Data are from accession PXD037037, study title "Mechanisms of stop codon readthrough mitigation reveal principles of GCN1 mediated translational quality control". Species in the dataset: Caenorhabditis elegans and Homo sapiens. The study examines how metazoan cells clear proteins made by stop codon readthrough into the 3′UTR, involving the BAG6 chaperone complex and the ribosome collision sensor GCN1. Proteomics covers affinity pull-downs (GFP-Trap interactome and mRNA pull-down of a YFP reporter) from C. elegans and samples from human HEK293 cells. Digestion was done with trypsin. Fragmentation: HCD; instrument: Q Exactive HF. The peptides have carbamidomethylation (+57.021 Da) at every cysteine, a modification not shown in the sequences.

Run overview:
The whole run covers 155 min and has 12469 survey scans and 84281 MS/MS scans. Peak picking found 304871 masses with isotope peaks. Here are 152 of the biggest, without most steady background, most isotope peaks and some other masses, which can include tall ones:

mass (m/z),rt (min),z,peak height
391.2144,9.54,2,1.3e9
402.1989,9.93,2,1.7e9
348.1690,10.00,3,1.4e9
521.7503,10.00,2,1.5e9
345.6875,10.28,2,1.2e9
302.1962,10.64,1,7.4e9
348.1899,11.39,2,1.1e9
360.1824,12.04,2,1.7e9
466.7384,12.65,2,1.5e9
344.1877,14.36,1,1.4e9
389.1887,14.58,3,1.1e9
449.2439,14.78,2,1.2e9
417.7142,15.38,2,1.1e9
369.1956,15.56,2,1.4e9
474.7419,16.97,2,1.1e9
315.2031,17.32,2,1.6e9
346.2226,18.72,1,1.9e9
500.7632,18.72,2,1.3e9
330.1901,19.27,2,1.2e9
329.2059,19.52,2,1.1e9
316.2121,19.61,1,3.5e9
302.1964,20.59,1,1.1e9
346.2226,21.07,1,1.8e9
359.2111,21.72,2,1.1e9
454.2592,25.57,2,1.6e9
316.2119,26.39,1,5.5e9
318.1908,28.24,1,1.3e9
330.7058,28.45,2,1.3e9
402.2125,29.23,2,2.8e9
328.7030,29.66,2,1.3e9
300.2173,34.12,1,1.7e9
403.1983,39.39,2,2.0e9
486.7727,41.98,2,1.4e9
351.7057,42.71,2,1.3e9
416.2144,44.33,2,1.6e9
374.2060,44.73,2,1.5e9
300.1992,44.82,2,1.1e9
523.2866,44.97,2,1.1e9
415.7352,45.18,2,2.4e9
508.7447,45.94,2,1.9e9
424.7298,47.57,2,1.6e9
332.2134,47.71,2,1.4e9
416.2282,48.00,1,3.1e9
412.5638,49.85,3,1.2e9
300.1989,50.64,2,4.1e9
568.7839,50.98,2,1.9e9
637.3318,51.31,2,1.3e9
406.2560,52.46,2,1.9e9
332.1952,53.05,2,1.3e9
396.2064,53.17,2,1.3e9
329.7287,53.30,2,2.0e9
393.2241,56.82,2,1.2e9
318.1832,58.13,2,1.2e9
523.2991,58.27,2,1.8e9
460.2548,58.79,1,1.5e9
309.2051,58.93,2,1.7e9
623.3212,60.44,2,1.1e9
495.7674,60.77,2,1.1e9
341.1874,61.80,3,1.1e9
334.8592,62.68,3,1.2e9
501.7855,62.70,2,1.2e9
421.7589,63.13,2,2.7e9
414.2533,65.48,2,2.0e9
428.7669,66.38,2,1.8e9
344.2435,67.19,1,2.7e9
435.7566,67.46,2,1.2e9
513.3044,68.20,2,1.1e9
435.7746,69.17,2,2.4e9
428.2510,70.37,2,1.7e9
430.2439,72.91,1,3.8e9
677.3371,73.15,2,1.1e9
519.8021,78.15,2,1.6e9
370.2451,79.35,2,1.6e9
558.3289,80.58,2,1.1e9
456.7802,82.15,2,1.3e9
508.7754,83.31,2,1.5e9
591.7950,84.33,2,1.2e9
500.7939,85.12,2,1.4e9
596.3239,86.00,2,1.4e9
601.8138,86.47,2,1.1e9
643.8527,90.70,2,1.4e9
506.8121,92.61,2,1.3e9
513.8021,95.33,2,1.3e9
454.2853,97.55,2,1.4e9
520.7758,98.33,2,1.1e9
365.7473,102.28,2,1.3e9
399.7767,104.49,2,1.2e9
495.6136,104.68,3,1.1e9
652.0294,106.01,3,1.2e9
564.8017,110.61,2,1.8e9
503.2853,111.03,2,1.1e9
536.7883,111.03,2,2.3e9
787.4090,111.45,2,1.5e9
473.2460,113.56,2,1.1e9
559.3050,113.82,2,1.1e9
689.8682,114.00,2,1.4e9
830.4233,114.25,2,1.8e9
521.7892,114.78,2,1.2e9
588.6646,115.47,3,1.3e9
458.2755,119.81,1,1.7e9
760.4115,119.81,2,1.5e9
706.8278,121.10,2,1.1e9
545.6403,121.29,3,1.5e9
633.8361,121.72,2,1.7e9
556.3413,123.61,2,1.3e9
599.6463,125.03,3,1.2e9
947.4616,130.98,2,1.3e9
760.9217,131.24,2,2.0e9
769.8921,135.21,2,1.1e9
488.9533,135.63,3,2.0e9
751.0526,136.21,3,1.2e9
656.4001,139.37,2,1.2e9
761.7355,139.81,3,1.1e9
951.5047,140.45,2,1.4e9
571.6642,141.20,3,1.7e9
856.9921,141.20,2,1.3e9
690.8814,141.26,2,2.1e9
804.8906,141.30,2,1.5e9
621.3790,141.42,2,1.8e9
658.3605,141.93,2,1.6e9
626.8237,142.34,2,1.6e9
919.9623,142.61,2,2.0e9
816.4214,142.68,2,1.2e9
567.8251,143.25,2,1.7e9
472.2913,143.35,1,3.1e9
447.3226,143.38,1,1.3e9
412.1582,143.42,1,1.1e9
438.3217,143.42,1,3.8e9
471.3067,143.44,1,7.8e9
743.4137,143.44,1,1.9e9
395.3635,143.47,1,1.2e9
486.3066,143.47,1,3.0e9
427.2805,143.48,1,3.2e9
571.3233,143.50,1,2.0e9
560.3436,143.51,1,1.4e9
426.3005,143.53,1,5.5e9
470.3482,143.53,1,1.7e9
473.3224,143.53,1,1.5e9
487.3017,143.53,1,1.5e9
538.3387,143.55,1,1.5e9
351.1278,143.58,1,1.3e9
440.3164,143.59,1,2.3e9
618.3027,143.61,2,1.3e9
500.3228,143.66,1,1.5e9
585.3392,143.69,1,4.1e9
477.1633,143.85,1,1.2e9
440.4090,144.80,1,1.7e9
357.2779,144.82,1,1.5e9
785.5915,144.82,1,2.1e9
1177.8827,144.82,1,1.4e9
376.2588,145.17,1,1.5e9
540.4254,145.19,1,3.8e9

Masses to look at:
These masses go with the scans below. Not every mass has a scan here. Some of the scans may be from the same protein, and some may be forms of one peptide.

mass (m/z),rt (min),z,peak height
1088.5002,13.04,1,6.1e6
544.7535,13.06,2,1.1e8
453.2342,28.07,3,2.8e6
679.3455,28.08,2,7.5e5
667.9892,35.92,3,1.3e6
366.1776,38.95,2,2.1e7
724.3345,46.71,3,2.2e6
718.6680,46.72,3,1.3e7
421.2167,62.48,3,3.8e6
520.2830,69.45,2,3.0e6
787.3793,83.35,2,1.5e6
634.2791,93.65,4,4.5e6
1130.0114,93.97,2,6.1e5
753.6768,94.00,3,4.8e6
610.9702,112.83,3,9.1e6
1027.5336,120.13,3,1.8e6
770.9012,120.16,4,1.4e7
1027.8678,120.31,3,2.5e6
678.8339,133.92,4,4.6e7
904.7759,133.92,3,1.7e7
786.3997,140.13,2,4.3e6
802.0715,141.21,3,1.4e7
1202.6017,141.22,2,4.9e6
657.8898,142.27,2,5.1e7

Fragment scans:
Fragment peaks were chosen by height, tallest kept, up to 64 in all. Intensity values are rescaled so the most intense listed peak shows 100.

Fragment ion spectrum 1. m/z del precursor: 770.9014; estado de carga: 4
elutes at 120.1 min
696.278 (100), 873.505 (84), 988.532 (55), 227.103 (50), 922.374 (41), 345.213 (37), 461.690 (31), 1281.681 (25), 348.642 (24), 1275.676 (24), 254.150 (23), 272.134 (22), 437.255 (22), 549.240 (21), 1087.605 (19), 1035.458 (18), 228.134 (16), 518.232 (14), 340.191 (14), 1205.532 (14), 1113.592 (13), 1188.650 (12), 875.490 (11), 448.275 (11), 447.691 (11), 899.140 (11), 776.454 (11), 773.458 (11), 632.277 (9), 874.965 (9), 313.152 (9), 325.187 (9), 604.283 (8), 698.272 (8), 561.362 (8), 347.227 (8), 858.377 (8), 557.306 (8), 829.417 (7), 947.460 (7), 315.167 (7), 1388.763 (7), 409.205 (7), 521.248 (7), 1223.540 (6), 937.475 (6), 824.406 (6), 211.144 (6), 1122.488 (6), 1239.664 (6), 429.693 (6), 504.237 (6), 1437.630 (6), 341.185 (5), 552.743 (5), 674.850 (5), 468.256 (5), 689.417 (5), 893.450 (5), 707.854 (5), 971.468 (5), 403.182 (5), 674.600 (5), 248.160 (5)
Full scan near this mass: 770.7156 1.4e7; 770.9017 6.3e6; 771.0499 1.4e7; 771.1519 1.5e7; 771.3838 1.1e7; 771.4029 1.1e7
Plausible peptides:
1. ASINPLNNELEHPNQKPAPDQPFALPTK: probable
Assignments: 248.160 y2, 254.150 b3-H2O, 345.213 y3, 557.306 y10++, 773.458 y7, 874.965 y16++, 899.140 y24+++, 1113.592 y10, 1281.681 y12
Likely also present: RDNYM(ox)PEISTVDPSQLTSIK [z=3] - 272.134 b2, 347.227 y3, 448.275 y4, 549.240 b4, 561.362 y5, 689.417 y6, 696.278 b5, 776.454 y7, 873.505 y8, 922.374 b7, 988.532 y9, 1035.458 b8, 1087.605 y10, 1122.488 b9, 1188.650 y11, 1223.540 b10, 1275.676 y12, 1388.763 y13, 1437.630 b12

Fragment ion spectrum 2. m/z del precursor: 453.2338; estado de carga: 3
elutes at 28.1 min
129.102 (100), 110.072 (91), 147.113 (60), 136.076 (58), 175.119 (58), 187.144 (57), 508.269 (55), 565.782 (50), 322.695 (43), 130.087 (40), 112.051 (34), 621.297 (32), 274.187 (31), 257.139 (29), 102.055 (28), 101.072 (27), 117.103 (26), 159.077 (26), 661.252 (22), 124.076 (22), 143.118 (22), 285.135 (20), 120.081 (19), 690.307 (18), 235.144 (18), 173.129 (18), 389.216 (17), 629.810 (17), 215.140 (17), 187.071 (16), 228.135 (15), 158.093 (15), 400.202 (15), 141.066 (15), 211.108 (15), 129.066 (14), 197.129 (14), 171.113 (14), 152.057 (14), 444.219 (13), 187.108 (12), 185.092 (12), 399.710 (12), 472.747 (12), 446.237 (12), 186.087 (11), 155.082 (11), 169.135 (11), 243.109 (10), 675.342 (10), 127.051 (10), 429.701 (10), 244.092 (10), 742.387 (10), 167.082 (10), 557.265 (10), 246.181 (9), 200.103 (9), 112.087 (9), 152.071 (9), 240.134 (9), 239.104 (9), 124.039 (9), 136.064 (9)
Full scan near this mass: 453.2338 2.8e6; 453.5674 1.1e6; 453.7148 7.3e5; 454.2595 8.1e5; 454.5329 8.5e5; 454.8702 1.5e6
Plausible peptides:
1. VQDANADAERIR: secure
Assignments: 101.072 Imm-Q, 102.055 Imm-E, 112.087 Imm-R-NH3, 158.093 y1-NH3, 175.119 y1, 211.108 b2-NH3, 228.135 b2, 322.695 y5++, 472.747 y8++, 508.269 y9++, 557.265 y10-NH3++, 565.782 y10++, 621.297 y11-NH3++, 629.810 y11++, 742.387 y6-NH3

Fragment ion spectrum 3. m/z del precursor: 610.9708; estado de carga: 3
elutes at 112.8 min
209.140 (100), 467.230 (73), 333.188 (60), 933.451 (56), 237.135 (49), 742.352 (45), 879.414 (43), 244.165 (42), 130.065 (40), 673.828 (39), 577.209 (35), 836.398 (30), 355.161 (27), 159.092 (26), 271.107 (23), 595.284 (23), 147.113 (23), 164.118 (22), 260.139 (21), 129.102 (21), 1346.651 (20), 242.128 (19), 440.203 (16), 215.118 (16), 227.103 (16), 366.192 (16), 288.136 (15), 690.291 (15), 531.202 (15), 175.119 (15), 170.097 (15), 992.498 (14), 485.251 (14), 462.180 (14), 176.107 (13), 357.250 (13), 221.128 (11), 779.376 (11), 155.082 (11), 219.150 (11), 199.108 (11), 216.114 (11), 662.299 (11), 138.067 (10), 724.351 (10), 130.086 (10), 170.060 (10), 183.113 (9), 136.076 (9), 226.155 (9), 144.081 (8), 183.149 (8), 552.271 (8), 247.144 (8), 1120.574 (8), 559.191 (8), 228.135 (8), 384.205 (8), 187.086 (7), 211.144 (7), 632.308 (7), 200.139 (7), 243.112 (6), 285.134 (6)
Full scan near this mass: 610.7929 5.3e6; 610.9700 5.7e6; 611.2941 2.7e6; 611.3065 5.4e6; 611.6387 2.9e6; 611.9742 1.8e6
Plausible peptides:
1. HVFTPEQLHFFDGTR: secure
Assignments: 175.119 y1, 209.140 a2, 237.135 b2, 333.188 y3, 355.161 internal-PEQ, 366.192 b3-H2O, 384.205 b3, 485.251 b4, 552.271 y9-NH3++, 595.284 y5, 673.828 y11++, 724.351 y12++, 742.352 y6, 879.414 y7, 992.498 y8, 1346.651 y11
Likely also present: WTPGFCDLPK [z=2] - 147.113 y1, 244.165 y2, 288.136 b2, 357.250 y3, 632.308 y5, 779.376 y6, 836.398 y7, 933.451 y8

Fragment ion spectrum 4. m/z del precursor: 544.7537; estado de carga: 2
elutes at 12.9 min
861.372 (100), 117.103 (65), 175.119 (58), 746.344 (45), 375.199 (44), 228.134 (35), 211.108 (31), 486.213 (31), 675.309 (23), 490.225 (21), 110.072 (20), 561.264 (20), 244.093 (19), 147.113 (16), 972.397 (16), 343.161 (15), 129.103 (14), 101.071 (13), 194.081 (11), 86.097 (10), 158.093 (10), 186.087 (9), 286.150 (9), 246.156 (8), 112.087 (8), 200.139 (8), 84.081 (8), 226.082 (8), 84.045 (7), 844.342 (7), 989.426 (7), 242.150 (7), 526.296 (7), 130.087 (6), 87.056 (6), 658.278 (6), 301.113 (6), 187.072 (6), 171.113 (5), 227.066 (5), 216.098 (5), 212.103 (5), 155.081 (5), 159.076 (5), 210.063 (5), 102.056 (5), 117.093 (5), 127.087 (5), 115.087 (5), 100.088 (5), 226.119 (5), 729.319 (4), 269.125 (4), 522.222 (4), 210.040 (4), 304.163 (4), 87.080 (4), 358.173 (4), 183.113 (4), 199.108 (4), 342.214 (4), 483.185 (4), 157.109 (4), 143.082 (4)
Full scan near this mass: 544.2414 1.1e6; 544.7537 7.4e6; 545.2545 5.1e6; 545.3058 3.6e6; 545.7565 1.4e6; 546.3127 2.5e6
Plausible peptides:
1. VQDANADAER: secure
Assignments: 84.045 Imm-E-H2O, 87.056 Imm-N, 101.071 Imm-Q, 102.056 Imm-E, 112.087 Imm-R-NH3, 157.109 y1-H2O, 158.093 y1-NH3, 159.076 internal-DA-CO, 175.119 y1, 186.087 internal-AN, 187.072 internal-DA, 200.139 a2, 211.108 b2-NH3, 216.098 internal-QD-CO, 228.134 b2, 244.093 internal-QD, 286.150 y2-H2O, 301.113 internal-DAN, 304.163 y2, 343.161 b3, 358.173 y3-NH3, 375.199 y3, 486.213 y9-H2O++, 490.225 y4, 561.264 y5, 658.278 y6-NH3, 675.309 y6, 729.319 y7-NH3, 746.344 y7, 844.342 y8-NH3, 861.372 y8, 972.397 y9-NH3, 989.426 y9

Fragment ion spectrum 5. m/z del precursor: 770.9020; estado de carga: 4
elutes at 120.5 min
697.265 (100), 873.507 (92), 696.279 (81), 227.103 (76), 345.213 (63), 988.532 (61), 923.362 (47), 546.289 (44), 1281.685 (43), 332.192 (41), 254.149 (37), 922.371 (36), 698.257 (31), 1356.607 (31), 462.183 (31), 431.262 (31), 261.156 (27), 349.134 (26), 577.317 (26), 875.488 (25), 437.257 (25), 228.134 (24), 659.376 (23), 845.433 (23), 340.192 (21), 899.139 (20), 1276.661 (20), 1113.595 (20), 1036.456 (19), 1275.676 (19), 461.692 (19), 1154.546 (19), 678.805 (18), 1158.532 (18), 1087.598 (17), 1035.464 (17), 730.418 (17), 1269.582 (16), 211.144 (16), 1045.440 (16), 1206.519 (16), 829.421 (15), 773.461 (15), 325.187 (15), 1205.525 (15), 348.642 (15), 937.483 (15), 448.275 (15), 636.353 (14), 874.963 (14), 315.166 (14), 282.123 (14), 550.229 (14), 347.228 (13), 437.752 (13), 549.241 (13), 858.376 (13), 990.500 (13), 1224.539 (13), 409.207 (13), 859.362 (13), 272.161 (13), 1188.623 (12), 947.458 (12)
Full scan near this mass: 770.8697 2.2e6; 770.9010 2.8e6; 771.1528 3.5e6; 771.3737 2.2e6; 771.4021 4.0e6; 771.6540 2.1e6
Same precursor as scan 1 and at about the same time. The peaks in common include scan 1's y3, y7, y10, y12, y16++ and y24+++.
Plausible peptides:
1. ASINPLNNELEHPNQKPAPDQPFALPTK: probable
Assignments: 254.149 b3-H2O, 272.161 b3, 345.213 y3, 659.376 y6-NH3, 773.461 y7, 874.963 y16++, 899.139 y24+++, 1113.595 y10, 1281.685 y12
Likely also present: RDNYM(ox)PEISTVDPSQLTSIK [z=3] - 347.228 y3, 448.275 y4, 549.241 b4, 696.279 b5, 873.507 y8, 922.371 b7, 988.532 y9, 1035.464 b8, 1087.598 y10, 1275.676 y12

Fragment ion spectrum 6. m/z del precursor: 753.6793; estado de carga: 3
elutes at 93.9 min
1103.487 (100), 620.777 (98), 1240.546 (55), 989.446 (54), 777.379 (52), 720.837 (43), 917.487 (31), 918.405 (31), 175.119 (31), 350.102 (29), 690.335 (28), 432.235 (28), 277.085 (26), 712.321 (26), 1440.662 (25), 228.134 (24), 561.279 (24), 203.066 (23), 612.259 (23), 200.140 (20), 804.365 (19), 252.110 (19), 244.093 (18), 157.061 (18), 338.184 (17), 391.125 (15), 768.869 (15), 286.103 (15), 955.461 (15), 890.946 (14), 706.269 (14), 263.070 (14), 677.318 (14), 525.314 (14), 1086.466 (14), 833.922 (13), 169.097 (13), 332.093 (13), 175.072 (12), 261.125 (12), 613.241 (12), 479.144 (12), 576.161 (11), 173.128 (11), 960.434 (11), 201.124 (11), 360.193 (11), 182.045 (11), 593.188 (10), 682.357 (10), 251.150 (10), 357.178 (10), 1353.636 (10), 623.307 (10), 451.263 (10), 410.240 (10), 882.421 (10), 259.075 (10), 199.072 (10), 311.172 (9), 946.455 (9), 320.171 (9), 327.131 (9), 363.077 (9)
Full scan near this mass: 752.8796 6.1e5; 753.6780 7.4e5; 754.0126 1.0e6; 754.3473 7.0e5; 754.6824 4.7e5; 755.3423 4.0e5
Plausible peptides:
1. SDM(ox)ENIISIHNANNEEAWR: secure
Assignments: 173.128 internal-IS-CO, 175.072 a2, 175.119 y1, 200.140 internal-NI-CO, 201.124 internal-IS, 203.066 b2, 228.134 internal-NI, 244.093 internal-EN, 251.150 internal-IH, 252.110 internal-HN, 259.075 internal-M(ox)E-H2O, 263.070 internal-DM(ox), 277.085 internal-M(ox)E, 286.103 b3-CH4SO, 320.171 internal-SIH-H2O, 332.093 b3-H2O, 338.184 internal-SIH, 350.102 b3, 357.178 internal-ENI, 432.235 y3, 479.144 b4, 561.279 y4, 576.161 b5-NH3, 593.188 b5, 612.259 y10-NH3++, 620.777 y10++, 677.318 y11++, 706.269 b6, 712.321 y12-NH3++, 720.837 y12++, 768.869 y13-NH3++, 777.379 y13++, 804.365 y6, 833.922 y14++, 882.421 y15-NH3++, 890.946 y15++, 918.405 y7, 946.455 y16-H2O++, 955.461 y16++, 989.446 y8, 1086.466 y9-NH3, 1103.487 y9, 1240.546 y10, 1353.636 y11, 1440.662 y12

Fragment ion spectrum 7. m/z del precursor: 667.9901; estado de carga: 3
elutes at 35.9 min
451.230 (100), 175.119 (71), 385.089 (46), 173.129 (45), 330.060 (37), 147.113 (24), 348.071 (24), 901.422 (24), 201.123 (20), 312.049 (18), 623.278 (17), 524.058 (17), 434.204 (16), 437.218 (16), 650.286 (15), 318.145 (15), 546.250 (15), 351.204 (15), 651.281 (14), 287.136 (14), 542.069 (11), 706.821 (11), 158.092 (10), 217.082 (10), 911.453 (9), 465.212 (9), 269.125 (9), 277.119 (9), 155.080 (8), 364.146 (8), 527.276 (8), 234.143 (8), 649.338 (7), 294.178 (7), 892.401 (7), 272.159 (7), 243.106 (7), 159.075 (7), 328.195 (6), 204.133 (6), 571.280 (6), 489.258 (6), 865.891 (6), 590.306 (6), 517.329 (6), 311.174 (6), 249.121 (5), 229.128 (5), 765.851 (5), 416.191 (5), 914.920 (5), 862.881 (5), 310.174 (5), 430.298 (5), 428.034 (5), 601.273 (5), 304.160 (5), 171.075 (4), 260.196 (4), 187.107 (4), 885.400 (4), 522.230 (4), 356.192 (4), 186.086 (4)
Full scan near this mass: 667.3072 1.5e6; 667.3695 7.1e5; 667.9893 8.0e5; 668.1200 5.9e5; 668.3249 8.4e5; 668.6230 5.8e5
Plausible peptides:
1. SLAAEAPRDDRDDTPGTSK: probable
Assignments: 147.113 y1, 173.129 a2, 201.123 b2, 234.143 y2, 272.159 b3, 489.258 y5, 546.250 y10++, 590.306 y6, 706.821 b13++, 765.851 y14++, 865.891 y16++, 892.401 y17-H2O++, 901.422 y17++, 911.453 b9

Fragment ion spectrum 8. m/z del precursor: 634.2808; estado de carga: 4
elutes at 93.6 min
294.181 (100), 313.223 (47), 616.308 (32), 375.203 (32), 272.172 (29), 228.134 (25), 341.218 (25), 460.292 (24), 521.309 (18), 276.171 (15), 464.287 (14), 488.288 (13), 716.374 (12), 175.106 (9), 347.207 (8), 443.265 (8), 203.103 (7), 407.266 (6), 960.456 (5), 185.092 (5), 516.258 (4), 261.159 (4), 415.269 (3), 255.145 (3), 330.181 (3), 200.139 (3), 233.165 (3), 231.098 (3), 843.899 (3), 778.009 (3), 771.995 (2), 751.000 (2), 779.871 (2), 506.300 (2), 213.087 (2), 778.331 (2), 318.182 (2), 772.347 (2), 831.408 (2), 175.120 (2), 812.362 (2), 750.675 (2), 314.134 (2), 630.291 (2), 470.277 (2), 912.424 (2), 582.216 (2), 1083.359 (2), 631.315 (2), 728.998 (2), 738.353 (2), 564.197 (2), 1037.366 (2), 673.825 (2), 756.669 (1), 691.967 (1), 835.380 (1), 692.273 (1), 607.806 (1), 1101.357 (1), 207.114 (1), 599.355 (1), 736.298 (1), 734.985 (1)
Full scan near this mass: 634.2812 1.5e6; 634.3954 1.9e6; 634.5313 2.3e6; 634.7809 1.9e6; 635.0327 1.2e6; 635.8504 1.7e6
Plausible peptides:
1. TTEEADHQM(ox)EDPFRDPFAEPR: secure
Assignments: 175.106 a2, 175.120 y1, 185.092 b2-H2O, 203.103 b2, 255.145 y2-NH3, 272.172 y2, 314.134 b3-H2O, 516.258 internal-DPFR, 607.806 y10-NH3++, 616.308 y10++, 673.825 y11++, 691.967 y17+++, 716.374 y6, 734.985 y18+++, 738.353 y12++, 778.009 y19+++, 831.408 y7

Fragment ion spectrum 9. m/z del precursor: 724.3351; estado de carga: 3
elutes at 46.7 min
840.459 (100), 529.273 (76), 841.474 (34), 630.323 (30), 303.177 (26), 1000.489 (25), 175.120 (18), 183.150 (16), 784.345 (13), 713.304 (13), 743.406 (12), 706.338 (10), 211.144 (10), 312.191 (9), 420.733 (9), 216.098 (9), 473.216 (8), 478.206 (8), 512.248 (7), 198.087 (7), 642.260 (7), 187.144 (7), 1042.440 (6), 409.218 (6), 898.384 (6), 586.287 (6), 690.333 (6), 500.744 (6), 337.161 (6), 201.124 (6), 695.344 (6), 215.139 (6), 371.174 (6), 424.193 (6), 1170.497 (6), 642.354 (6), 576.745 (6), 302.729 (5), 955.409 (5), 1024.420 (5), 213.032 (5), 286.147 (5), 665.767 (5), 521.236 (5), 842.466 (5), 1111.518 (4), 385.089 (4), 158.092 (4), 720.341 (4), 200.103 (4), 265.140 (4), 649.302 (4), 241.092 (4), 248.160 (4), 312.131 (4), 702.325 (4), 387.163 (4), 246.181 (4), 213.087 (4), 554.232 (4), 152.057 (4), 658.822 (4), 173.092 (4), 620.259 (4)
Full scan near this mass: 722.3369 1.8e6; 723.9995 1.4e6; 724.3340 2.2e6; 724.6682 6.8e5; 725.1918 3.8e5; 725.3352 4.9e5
Plausible peptides:
1. AQHSM(ox)AAAGGGSQCPLTPEQR with an M+1 precursor: secure
Assignments: 158.092 y1-NH3, 175.120 y1, 183.150 internal-PL-CO, 187.144 internal-LT-CO, 198.087 internal-SQ-H2O, 200.103 b2, 211.144 internal-PL, 215.139 internal-LT, 216.098 internal-SQ, 265.140 y4++, 286.147 y2-NH3, 303.177 y2, 312.191 internal-PLT, 337.161 b3, 371.174 internal-CPL, 420.733 y7++, 424.193 b4, 478.206 b11++, 500.744 y8++, 512.248 y4-NH3, 529.273 y4, 576.745 b13-H2O++, 630.323 y5, 642.260 b6, 649.302 b7-CH4SO, 665.767 b14++, 713.304 b7, 720.341 y14-H2O++, 743.406 y6, 784.345 b8, 840.459 y7, 898.384 b10, 955.409 b11, 1000.489 y8, 1024.420 b12-H2O, 1042.440 b12, 1111.518 y9-NH3, 1170.497 b13

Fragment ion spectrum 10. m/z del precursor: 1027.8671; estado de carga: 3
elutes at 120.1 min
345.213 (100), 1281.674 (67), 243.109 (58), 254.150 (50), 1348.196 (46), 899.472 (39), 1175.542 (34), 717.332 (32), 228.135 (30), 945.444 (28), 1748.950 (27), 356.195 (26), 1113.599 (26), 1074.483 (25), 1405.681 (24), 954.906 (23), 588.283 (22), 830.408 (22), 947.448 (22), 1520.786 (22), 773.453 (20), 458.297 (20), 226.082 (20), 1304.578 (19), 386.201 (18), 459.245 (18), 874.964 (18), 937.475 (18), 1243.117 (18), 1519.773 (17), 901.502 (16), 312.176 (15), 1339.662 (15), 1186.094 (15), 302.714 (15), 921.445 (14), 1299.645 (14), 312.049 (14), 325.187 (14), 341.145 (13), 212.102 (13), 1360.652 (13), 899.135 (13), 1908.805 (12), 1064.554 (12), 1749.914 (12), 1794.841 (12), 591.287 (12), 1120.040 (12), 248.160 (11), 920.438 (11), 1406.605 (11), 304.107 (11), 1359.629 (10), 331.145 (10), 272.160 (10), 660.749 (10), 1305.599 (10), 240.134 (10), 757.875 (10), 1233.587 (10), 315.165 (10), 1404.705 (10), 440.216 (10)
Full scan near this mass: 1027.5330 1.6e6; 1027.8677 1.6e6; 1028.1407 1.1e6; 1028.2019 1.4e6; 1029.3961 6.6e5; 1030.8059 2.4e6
Plausible peptides:
1. ASINPLNNELEHPNQKPAPDQPFALPTK with an M+1 precursor: secure
Assignments: 248.160 y2, 254.150 b3-H2O, 272.160 b3, 315.165 internal-SIN, 325.187 internal-INP, 341.145 internal-PDQ, 345.213 y3, 386.201 b4, 458.297 y4, 773.453 y7, 874.964 y16++, 901.502 y8, 1064.554 y19++, 1113.599 y10, 1186.094 y21++, 1243.117 y22++, 1281.674 y12, 1299.645 y23++, 1339.662 y24-NH3++, 1348.196 y24++, 1520.786 y14-NH3, 1748.950 y16

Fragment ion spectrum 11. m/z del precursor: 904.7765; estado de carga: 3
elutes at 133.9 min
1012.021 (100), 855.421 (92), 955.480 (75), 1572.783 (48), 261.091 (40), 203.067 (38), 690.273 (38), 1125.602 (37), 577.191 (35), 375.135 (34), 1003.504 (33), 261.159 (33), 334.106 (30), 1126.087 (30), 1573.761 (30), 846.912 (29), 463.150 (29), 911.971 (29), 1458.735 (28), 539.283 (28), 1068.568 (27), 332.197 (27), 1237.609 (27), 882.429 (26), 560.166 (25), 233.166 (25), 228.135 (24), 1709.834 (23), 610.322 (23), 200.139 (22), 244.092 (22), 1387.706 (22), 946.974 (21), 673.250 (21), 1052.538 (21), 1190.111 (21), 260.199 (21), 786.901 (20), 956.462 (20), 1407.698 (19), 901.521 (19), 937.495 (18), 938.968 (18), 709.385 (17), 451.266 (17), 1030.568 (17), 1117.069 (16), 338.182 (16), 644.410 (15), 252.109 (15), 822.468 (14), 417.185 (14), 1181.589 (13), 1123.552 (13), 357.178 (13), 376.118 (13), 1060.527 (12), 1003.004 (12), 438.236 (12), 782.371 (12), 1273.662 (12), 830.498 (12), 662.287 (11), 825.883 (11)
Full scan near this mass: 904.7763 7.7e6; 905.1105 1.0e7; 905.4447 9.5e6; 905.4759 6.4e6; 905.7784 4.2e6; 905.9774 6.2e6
Plausible peptides:
1. SDMENIISIHNANNEEAWREVLK: secure
Assignments: 200.139 internal-NI-CO, 203.067 b2, 228.135 internal-NI, 244.092 internal-EN, 252.109 internal-HN, 260.199 y2, 261.091 internal-ME, 334.106 b3, 338.182 internal-SIH, 357.178 internal-ENI, 375.135 internal-MEN, 376.118 internal-DME, 451.266 y7++, 463.150 b4, 560.166 b5-NH3, 577.191 b5, 644.410 y5, 662.287 a6, 673.250 b6-NH3, 690.273 b6, 786.901 y13++, 830.498 y6, 846.912 y14-NH3++, 855.421 y14++, 901.521 y7, 911.971 y15++, 946.974 y16-NH3++, 955.480 y16++, 1003.004 y17-H2O++, 1003.504 y17-NH3++, 1012.021 y17++, 1030.568 y8, 1068.568 y18++, 1117.069 y19-NH3++, 1125.602 y19++, 1181.589 y20-NH3++, 1190.111 y20++, 1273.662 y10, 1387.706 y11, 1458.735 y12, 1572.783 y13, 1709.834 y14

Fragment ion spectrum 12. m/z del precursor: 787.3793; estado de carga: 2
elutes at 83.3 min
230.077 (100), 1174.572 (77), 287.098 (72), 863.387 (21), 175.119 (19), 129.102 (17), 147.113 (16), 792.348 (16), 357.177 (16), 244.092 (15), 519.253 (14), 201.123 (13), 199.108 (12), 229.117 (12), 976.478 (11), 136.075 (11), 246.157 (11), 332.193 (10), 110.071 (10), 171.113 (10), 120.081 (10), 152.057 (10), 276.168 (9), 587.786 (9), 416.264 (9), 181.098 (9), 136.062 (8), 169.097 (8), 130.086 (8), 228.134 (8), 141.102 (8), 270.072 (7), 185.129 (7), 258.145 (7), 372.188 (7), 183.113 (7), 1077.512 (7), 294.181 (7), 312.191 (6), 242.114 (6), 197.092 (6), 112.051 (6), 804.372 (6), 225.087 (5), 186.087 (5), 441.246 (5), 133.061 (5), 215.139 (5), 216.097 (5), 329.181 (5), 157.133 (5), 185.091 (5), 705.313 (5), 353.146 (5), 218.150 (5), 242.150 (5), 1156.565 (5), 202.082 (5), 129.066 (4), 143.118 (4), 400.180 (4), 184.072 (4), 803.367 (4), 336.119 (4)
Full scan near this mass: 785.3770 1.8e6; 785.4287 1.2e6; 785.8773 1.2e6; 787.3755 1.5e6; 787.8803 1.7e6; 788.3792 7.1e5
Plausible peptides:
1. NDGLPTLASADNETR: secure
Assignments: 143.118 internal-GL-CO, 157.133 internal-LA-CO, 171.113 internal-GL, 175.119 y1, 181.098 internal-PT-H2O, 185.129 internal-LA, 199.108 internal-PT, 202.082 a2, 215.139 internal-TL, 216.097 internal-NE-CO, 230.077 b2, 244.092 internal-NE, 270.072 b3-NH3, 276.168 y2, 287.098 b3, 294.181 internal-LPT-H2O, 312.191 internal-LPT, 372.188 a4, 400.180 b4, 519.253 y4, 587.786 y11++, 705.313 y6, 792.348 y7, 863.387 y8, 976.478 y9, 1077.512 y10, 1156.565 y11-H2O, 1174.572 y11

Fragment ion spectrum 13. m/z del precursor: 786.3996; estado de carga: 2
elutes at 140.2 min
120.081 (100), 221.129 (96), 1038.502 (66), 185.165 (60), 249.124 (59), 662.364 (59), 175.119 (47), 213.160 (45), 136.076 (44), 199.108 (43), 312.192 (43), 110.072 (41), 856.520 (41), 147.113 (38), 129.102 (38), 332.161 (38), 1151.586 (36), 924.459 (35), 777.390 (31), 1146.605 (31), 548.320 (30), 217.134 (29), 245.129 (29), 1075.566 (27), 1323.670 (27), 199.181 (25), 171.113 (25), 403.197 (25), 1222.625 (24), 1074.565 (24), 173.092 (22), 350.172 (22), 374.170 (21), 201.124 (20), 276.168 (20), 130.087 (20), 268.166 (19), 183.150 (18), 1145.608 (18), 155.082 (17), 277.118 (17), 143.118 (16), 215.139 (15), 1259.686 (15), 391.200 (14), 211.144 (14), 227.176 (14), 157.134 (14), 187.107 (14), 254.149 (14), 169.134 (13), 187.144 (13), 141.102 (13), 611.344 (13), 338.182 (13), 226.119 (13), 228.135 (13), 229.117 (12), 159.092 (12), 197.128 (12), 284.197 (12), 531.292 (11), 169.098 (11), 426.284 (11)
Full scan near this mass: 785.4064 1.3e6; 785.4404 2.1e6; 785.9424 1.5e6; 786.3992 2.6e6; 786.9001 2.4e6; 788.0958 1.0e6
Plausible peptides:
1. TFTALNFDNPIYR: secure
Assignments: 120.081 Imm-F, 136.076 Imm-Y, 155.082 internal-TA-H2O, 173.092 internal-TA, 175.119 y1, 183.150 internal-PI-CO, 211.144 internal-PI, 221.129 a2, 228.135 internal-LN, 249.124 b2, 332.161 b3-H2O, 338.182 y2, 350.172 b3, 403.197 b4-H2O, 531.292 y4-NH3, 548.320 y4, 662.364 y5, 777.390 y6, 924.459 y7, 1038.502 y8, 1151.586 y9, 1222.625 y10, 1323.670 y11

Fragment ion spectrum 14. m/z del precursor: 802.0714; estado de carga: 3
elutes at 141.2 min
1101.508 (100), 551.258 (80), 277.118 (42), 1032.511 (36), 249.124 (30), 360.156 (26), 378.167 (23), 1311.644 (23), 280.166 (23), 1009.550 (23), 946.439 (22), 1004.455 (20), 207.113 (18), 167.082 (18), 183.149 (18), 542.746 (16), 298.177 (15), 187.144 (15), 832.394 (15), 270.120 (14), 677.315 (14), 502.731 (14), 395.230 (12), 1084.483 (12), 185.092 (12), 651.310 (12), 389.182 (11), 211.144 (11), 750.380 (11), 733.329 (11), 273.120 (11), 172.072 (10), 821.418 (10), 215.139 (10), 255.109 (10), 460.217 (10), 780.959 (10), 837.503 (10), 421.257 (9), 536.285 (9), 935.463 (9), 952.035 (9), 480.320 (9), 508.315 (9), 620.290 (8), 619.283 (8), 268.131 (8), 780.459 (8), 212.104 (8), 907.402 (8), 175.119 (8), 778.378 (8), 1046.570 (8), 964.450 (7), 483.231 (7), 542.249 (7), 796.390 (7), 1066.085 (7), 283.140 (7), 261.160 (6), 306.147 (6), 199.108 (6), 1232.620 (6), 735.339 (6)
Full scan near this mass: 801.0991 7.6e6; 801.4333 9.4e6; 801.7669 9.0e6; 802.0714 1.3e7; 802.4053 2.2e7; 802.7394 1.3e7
Plausible peptides:
1. FETLGFTPSLPIPPTEGHNVNH: secure
Assignments: 167.082 internal-PS-H2O, 183.149 internal-LP-CO, 185.092 internal-PS, 187.144 internal-TL-CO, 199.108 internal-TP, 211.144 internal-LP, 215.139 internal-TL, 249.124 a2, 270.120 y2, 277.118 b2, 280.166 internal-PSL-H2O, 298.177 internal-PSL, 306.147 internal-GFT, 360.156 b3-H2O, 378.167 b3, 395.230 internal-PSLP, 483.231 y4, 502.731 y9++, 508.315 internal-PSLPI, 542.249 y10-H2O++, 542.746 y10-NH3++, 551.258 y10++, 619.283 internal-PPTEGH, 620.290 y5, 677.315 y6, 778.378 b7-H2O, 796.390 b7, 907.402 y8, 1004.455 y9, 1084.483 y10-NH3, 1101.508 y10, 1311.644 y12

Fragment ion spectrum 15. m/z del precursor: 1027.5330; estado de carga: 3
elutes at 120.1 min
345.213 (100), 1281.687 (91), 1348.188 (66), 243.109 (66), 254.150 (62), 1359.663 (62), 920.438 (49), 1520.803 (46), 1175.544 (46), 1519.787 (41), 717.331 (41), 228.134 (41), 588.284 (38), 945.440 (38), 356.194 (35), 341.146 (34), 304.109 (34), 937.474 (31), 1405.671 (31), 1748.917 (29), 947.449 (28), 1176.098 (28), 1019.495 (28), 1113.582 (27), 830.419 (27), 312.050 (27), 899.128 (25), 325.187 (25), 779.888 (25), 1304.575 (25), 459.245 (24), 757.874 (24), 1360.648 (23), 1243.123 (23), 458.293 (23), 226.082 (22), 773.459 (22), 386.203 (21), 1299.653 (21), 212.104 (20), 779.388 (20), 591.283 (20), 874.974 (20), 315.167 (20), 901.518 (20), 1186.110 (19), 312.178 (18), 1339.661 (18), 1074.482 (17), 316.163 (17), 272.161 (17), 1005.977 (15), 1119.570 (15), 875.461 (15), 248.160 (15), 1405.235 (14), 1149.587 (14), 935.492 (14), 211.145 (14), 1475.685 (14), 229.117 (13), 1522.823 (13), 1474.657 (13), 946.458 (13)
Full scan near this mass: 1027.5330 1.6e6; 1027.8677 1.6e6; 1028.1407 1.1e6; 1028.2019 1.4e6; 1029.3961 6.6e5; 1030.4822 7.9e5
Same neutral mass as scan 1, in a different charge state and at about the same time. Recurring here: scan 1's y2, y3, y7, y10, y12 and y16++.
Plausible peptides:
1. ASINPLNNELEHPNQKPAPDQPFALPTK: probable
Assignments: 248.160 y2, 254.150 b3-H2O, 272.161 b3, 315.167 internal-SIN, 316.163 internal-PFA, 325.187 internal-INP, 341.146 internal-PDQ, 345.213 y3, 386.203 b4, 458.293 y4, 773.459 y7, 874.974 y16++, 901.518 y8, 1113.582 y10, 1186.110 y21++, 1243.123 y22++, 1281.687 y12, 1299.653 y23++, 1339.661 y24-NH3++, 1348.188 y24++, 1359.663 b25-H2O++, 1405.235 y25++, 1520.803 y14-NH3, 1748.917 y16

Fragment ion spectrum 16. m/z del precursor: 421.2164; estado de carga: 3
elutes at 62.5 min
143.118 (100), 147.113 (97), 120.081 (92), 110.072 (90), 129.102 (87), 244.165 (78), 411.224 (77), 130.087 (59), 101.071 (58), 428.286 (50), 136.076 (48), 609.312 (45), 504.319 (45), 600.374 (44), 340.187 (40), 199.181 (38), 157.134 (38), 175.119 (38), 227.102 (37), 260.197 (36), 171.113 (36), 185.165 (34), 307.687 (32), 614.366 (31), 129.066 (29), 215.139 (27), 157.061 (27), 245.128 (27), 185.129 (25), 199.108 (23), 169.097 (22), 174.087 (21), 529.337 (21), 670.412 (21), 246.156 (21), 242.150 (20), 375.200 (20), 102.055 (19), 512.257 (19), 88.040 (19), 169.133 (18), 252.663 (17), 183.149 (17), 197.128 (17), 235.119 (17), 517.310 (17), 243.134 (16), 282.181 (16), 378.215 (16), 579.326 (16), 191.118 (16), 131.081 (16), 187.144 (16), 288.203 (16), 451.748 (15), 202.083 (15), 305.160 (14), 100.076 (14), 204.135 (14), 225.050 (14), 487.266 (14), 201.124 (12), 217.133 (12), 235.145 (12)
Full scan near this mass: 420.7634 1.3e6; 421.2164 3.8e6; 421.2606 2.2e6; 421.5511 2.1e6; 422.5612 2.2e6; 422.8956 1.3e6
Plausible peptides:
1. NSSAFNHPFIK: secure
Assignments: 110.072 Imm-H, 120.081 Imm-F, 129.102 y1-H2O, 130.087 y1-NH3, 147.113 y1, 174.087 a2, 202.083 b2, 204.135 y3++, 252.663 y4++, 260.197 y2, 378.215 y6++, 451.748 y7++, 487.266 y8++, 504.319 y4

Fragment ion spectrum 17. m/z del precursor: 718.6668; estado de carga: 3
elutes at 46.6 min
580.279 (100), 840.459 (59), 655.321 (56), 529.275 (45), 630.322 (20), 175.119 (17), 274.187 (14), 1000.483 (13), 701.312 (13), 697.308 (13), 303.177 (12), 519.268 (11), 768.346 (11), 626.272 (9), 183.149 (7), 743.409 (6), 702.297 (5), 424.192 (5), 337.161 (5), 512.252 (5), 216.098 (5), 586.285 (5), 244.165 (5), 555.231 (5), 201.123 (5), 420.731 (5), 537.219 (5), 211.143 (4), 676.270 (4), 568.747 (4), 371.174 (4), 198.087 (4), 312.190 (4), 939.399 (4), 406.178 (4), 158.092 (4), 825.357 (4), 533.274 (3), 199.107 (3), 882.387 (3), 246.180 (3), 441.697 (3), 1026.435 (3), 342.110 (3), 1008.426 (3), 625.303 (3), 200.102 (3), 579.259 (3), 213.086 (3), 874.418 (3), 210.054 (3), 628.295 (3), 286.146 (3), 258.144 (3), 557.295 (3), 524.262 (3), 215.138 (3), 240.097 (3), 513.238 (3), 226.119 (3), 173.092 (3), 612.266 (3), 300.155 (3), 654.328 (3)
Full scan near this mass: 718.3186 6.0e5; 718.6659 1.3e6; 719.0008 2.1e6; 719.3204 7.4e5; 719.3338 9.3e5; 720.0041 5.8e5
Plausible peptides:
1. AQHSMAAAGGGSQCPLTPEQR: secure
Assignments: 158.092 y1-NH3, 175.119 y1, 183.149 internal-PL-CO, 198.087 internal-SQ-H2O, 199.107 internal-TP, 200.102 b2, 211.143 internal-PL, 215.138 internal-LT, 216.098 internal-SQ, 286.146 y2-NH3, 303.177 y2, 312.190 internal-PLT, 337.161 b3, 371.174 internal-CPL, 406.178 b4-H2O, 420.731 y7++, 424.192 b4, 441.697 b10++, 512.252 y4-NH3, 529.275 y4, 537.219 b5-H2O, 555.231 b5, 568.747 b13-H2O++, 626.272 b6, 628.295 y11-NH3++, 630.322 y5, 697.308 b7, 743.409 y6, 768.346 b8, 825.357 b9, 840.459 y7, 882.387 b10, 939.399 b11, 1000.483 y8, 1008.426 b12-H2O, 1026.435 b12

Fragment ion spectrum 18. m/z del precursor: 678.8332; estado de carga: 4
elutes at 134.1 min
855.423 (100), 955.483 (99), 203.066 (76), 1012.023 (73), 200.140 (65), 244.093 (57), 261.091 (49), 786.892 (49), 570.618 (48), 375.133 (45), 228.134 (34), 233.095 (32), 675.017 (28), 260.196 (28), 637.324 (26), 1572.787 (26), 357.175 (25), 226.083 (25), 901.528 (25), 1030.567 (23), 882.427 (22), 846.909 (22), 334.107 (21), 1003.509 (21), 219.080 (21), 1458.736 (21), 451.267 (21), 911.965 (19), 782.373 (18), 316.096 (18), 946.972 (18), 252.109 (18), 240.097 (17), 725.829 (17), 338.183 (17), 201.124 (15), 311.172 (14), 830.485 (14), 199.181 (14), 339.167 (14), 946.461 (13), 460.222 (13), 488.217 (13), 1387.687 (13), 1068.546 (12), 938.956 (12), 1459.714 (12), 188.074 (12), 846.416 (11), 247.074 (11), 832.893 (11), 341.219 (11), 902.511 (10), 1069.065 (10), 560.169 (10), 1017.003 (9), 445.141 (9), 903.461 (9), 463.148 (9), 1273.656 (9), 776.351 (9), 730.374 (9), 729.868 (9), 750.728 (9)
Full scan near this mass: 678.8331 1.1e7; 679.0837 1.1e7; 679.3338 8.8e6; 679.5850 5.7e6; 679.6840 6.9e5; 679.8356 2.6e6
Same neutral mass as scan 11, at another charge and at about the same time. Recurring here: that scan's y11, y12, y13, y13++, y14++, y15++, y16++ and y17++.
Plausible peptides:
1. SDMENIISIHNANNEEAWREVLK: secure
Assignments: 200.140 internal-NI-CO, 201.124 internal-IS, 203.066 b2, 219.080 internal-DM-CO, 226.083 internal-EN-H2O, 228.134 internal-NI, 233.095 internal-ME-CO, 244.093 internal-EN, 247.074 internal-DM, 252.109 internal-HN, 260.196 y2, 261.091 internal-ME, 316.096 b3-H2O, 334.107 b3, 338.183 internal-SIH, 339.167 internal-ENI-H2O, 341.219 internal-NII, 357.175 internal-ENI, 375.133 internal-MEN, 445.141 b4-H2O, 451.267 y7++, 463.148 b4, 488.217 internal-MENI, 560.169 b5-NH3, 570.618 y14+++, 637.324 y10++, 675.017 y17+++, 729.868 y12++, 730.374 y12++ 13C, 750.728 y19+++, 786.892 y13++, 830.485 y6, 846.416 y14-H2O++, 846.909 y14-NH3++, 855.423 y14++, 901.528 y7, 903.461 y15-NH3++, 911.965 y15++, 946.972 y16-NH3++, 955.483 y16++, 1003.509 y17-NH3++, 1012.023 y17++, 1030.567 y8, 1273.656 y10, 1387.687 y11, 1458.736 y12, 1572.787 y13

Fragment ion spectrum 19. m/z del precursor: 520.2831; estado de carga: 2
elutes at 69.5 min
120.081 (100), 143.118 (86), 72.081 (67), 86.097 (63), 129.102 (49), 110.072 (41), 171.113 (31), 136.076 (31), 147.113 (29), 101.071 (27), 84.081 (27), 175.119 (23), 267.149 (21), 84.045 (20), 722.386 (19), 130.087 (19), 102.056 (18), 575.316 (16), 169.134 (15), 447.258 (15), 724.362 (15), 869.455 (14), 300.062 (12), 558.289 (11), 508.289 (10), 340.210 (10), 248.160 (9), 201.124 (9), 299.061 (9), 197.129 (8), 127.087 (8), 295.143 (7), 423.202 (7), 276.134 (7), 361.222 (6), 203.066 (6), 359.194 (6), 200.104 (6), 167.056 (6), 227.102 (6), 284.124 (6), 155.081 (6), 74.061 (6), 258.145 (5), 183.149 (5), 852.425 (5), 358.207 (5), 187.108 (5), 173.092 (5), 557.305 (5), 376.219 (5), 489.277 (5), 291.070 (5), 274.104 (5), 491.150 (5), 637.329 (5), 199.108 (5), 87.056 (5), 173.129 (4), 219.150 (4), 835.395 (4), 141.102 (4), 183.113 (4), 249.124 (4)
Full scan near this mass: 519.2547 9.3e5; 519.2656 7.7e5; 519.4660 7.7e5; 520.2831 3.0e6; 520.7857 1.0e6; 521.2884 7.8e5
Plausible peptides:
1. AVFFQAQTK: secure
Assignments: 72.081 Imm-V, 74.061 Imm-T, 84.045 Imm-Q-NH3, 84.081 Imm-K-NH3, 101.071 Imm-Q, 120.081 Imm-F, 129.102 y1-H2O, 130.087 y1-NH3, 143.118 a2, 147.113 y1, 171.113 b2, 200.104 internal-QA, 248.160 y2, 267.149 internal-FF-CO, 276.134 internal-FQ, 295.143 internal-FF, 358.207 y3-H2O, 359.194 y3-NH3, 376.219 y3, 423.202 internal-FFQ, 447.258 y4, 557.305 y5-H2O, 558.289 y5-NH3, 575.316 y5, 722.386 y6, 852.425 y7-NH3, 869.455 y7

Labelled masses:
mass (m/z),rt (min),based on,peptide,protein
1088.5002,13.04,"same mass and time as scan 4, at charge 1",VQDANADAER,cchl-1
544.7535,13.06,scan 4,VQDANADAER,cchl-1
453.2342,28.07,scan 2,VQDANADAERIR,cchl-1
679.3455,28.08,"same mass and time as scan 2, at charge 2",VQDANADAERIR,cchl-1
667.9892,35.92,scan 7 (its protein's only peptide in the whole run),SLAAEAPRDDRDDTPGTSK,mrg-1 (rests on one peptide)
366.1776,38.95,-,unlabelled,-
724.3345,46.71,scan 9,AQHSM(ox)AAAGGGSQCPLTPEQR with an M+1 precursor,cchl-1
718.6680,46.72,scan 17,AQHSMAAAGGGSQCPLTPEQR,cchl-1
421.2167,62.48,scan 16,NSSAFNHPFIK,nrf-6
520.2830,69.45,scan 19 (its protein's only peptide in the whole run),AVFFQAQTK,rpb-9 (rests on one peptide)
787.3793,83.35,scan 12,NDGLPTLASADNETR,gldi-2
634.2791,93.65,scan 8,TTEEADHQM(ox)EDPFRDPFAEPR,gldi-2
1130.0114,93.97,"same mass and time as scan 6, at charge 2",SDM(ox)ENIISIHNANNEEAWR,cchl-1
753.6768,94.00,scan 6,SDM(ox)ENIISIHNANNEEAWR,cchl-1
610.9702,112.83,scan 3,HVFTPEQLHFFDGTR,tag-131
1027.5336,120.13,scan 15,ASINPLNNELEHPNQKPAPDQPFALPTK,cchl-1
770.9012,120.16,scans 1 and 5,ASINPLNNELEHPNQKPAPDQPFALPTK,cchl-1
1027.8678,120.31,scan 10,ASINPLNNELEHPNQKPAPDQPFALPTK with an M+1 precursor,cchl-1
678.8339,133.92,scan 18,SDMENIISIHNANNEEAWREVLK,cchl-1
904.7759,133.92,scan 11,SDMENIISIHNANNEEAWREVLK,cchl-1
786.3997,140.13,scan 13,TFTALNFDNPIYR,gldi-2
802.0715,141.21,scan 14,FETLGFTPSLPIPPTEGHNVNH,cchl-1
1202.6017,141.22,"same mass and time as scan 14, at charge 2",FETLGFTPSLPIPPTEGHNVNH,cchl-1
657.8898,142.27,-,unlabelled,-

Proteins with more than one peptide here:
- Scans 1, 2, 4, 5, 6, 9, 10, 11, 14, 15, 17 and 18: 7 peptides of Probable holocytochrome-c-type synthase (cchl-1, P53703). These scans cover residues 10-21, 23-43, 64-91, 134-156 and 259-280 of its 280 residues.
- Scans 8, 12 and 13: 3 peptides of EGF-like domain-containing protein (gldi-2, Q7JP80). These scans cover residues 851-863, 865-885 and 891-905 of its 911 residues.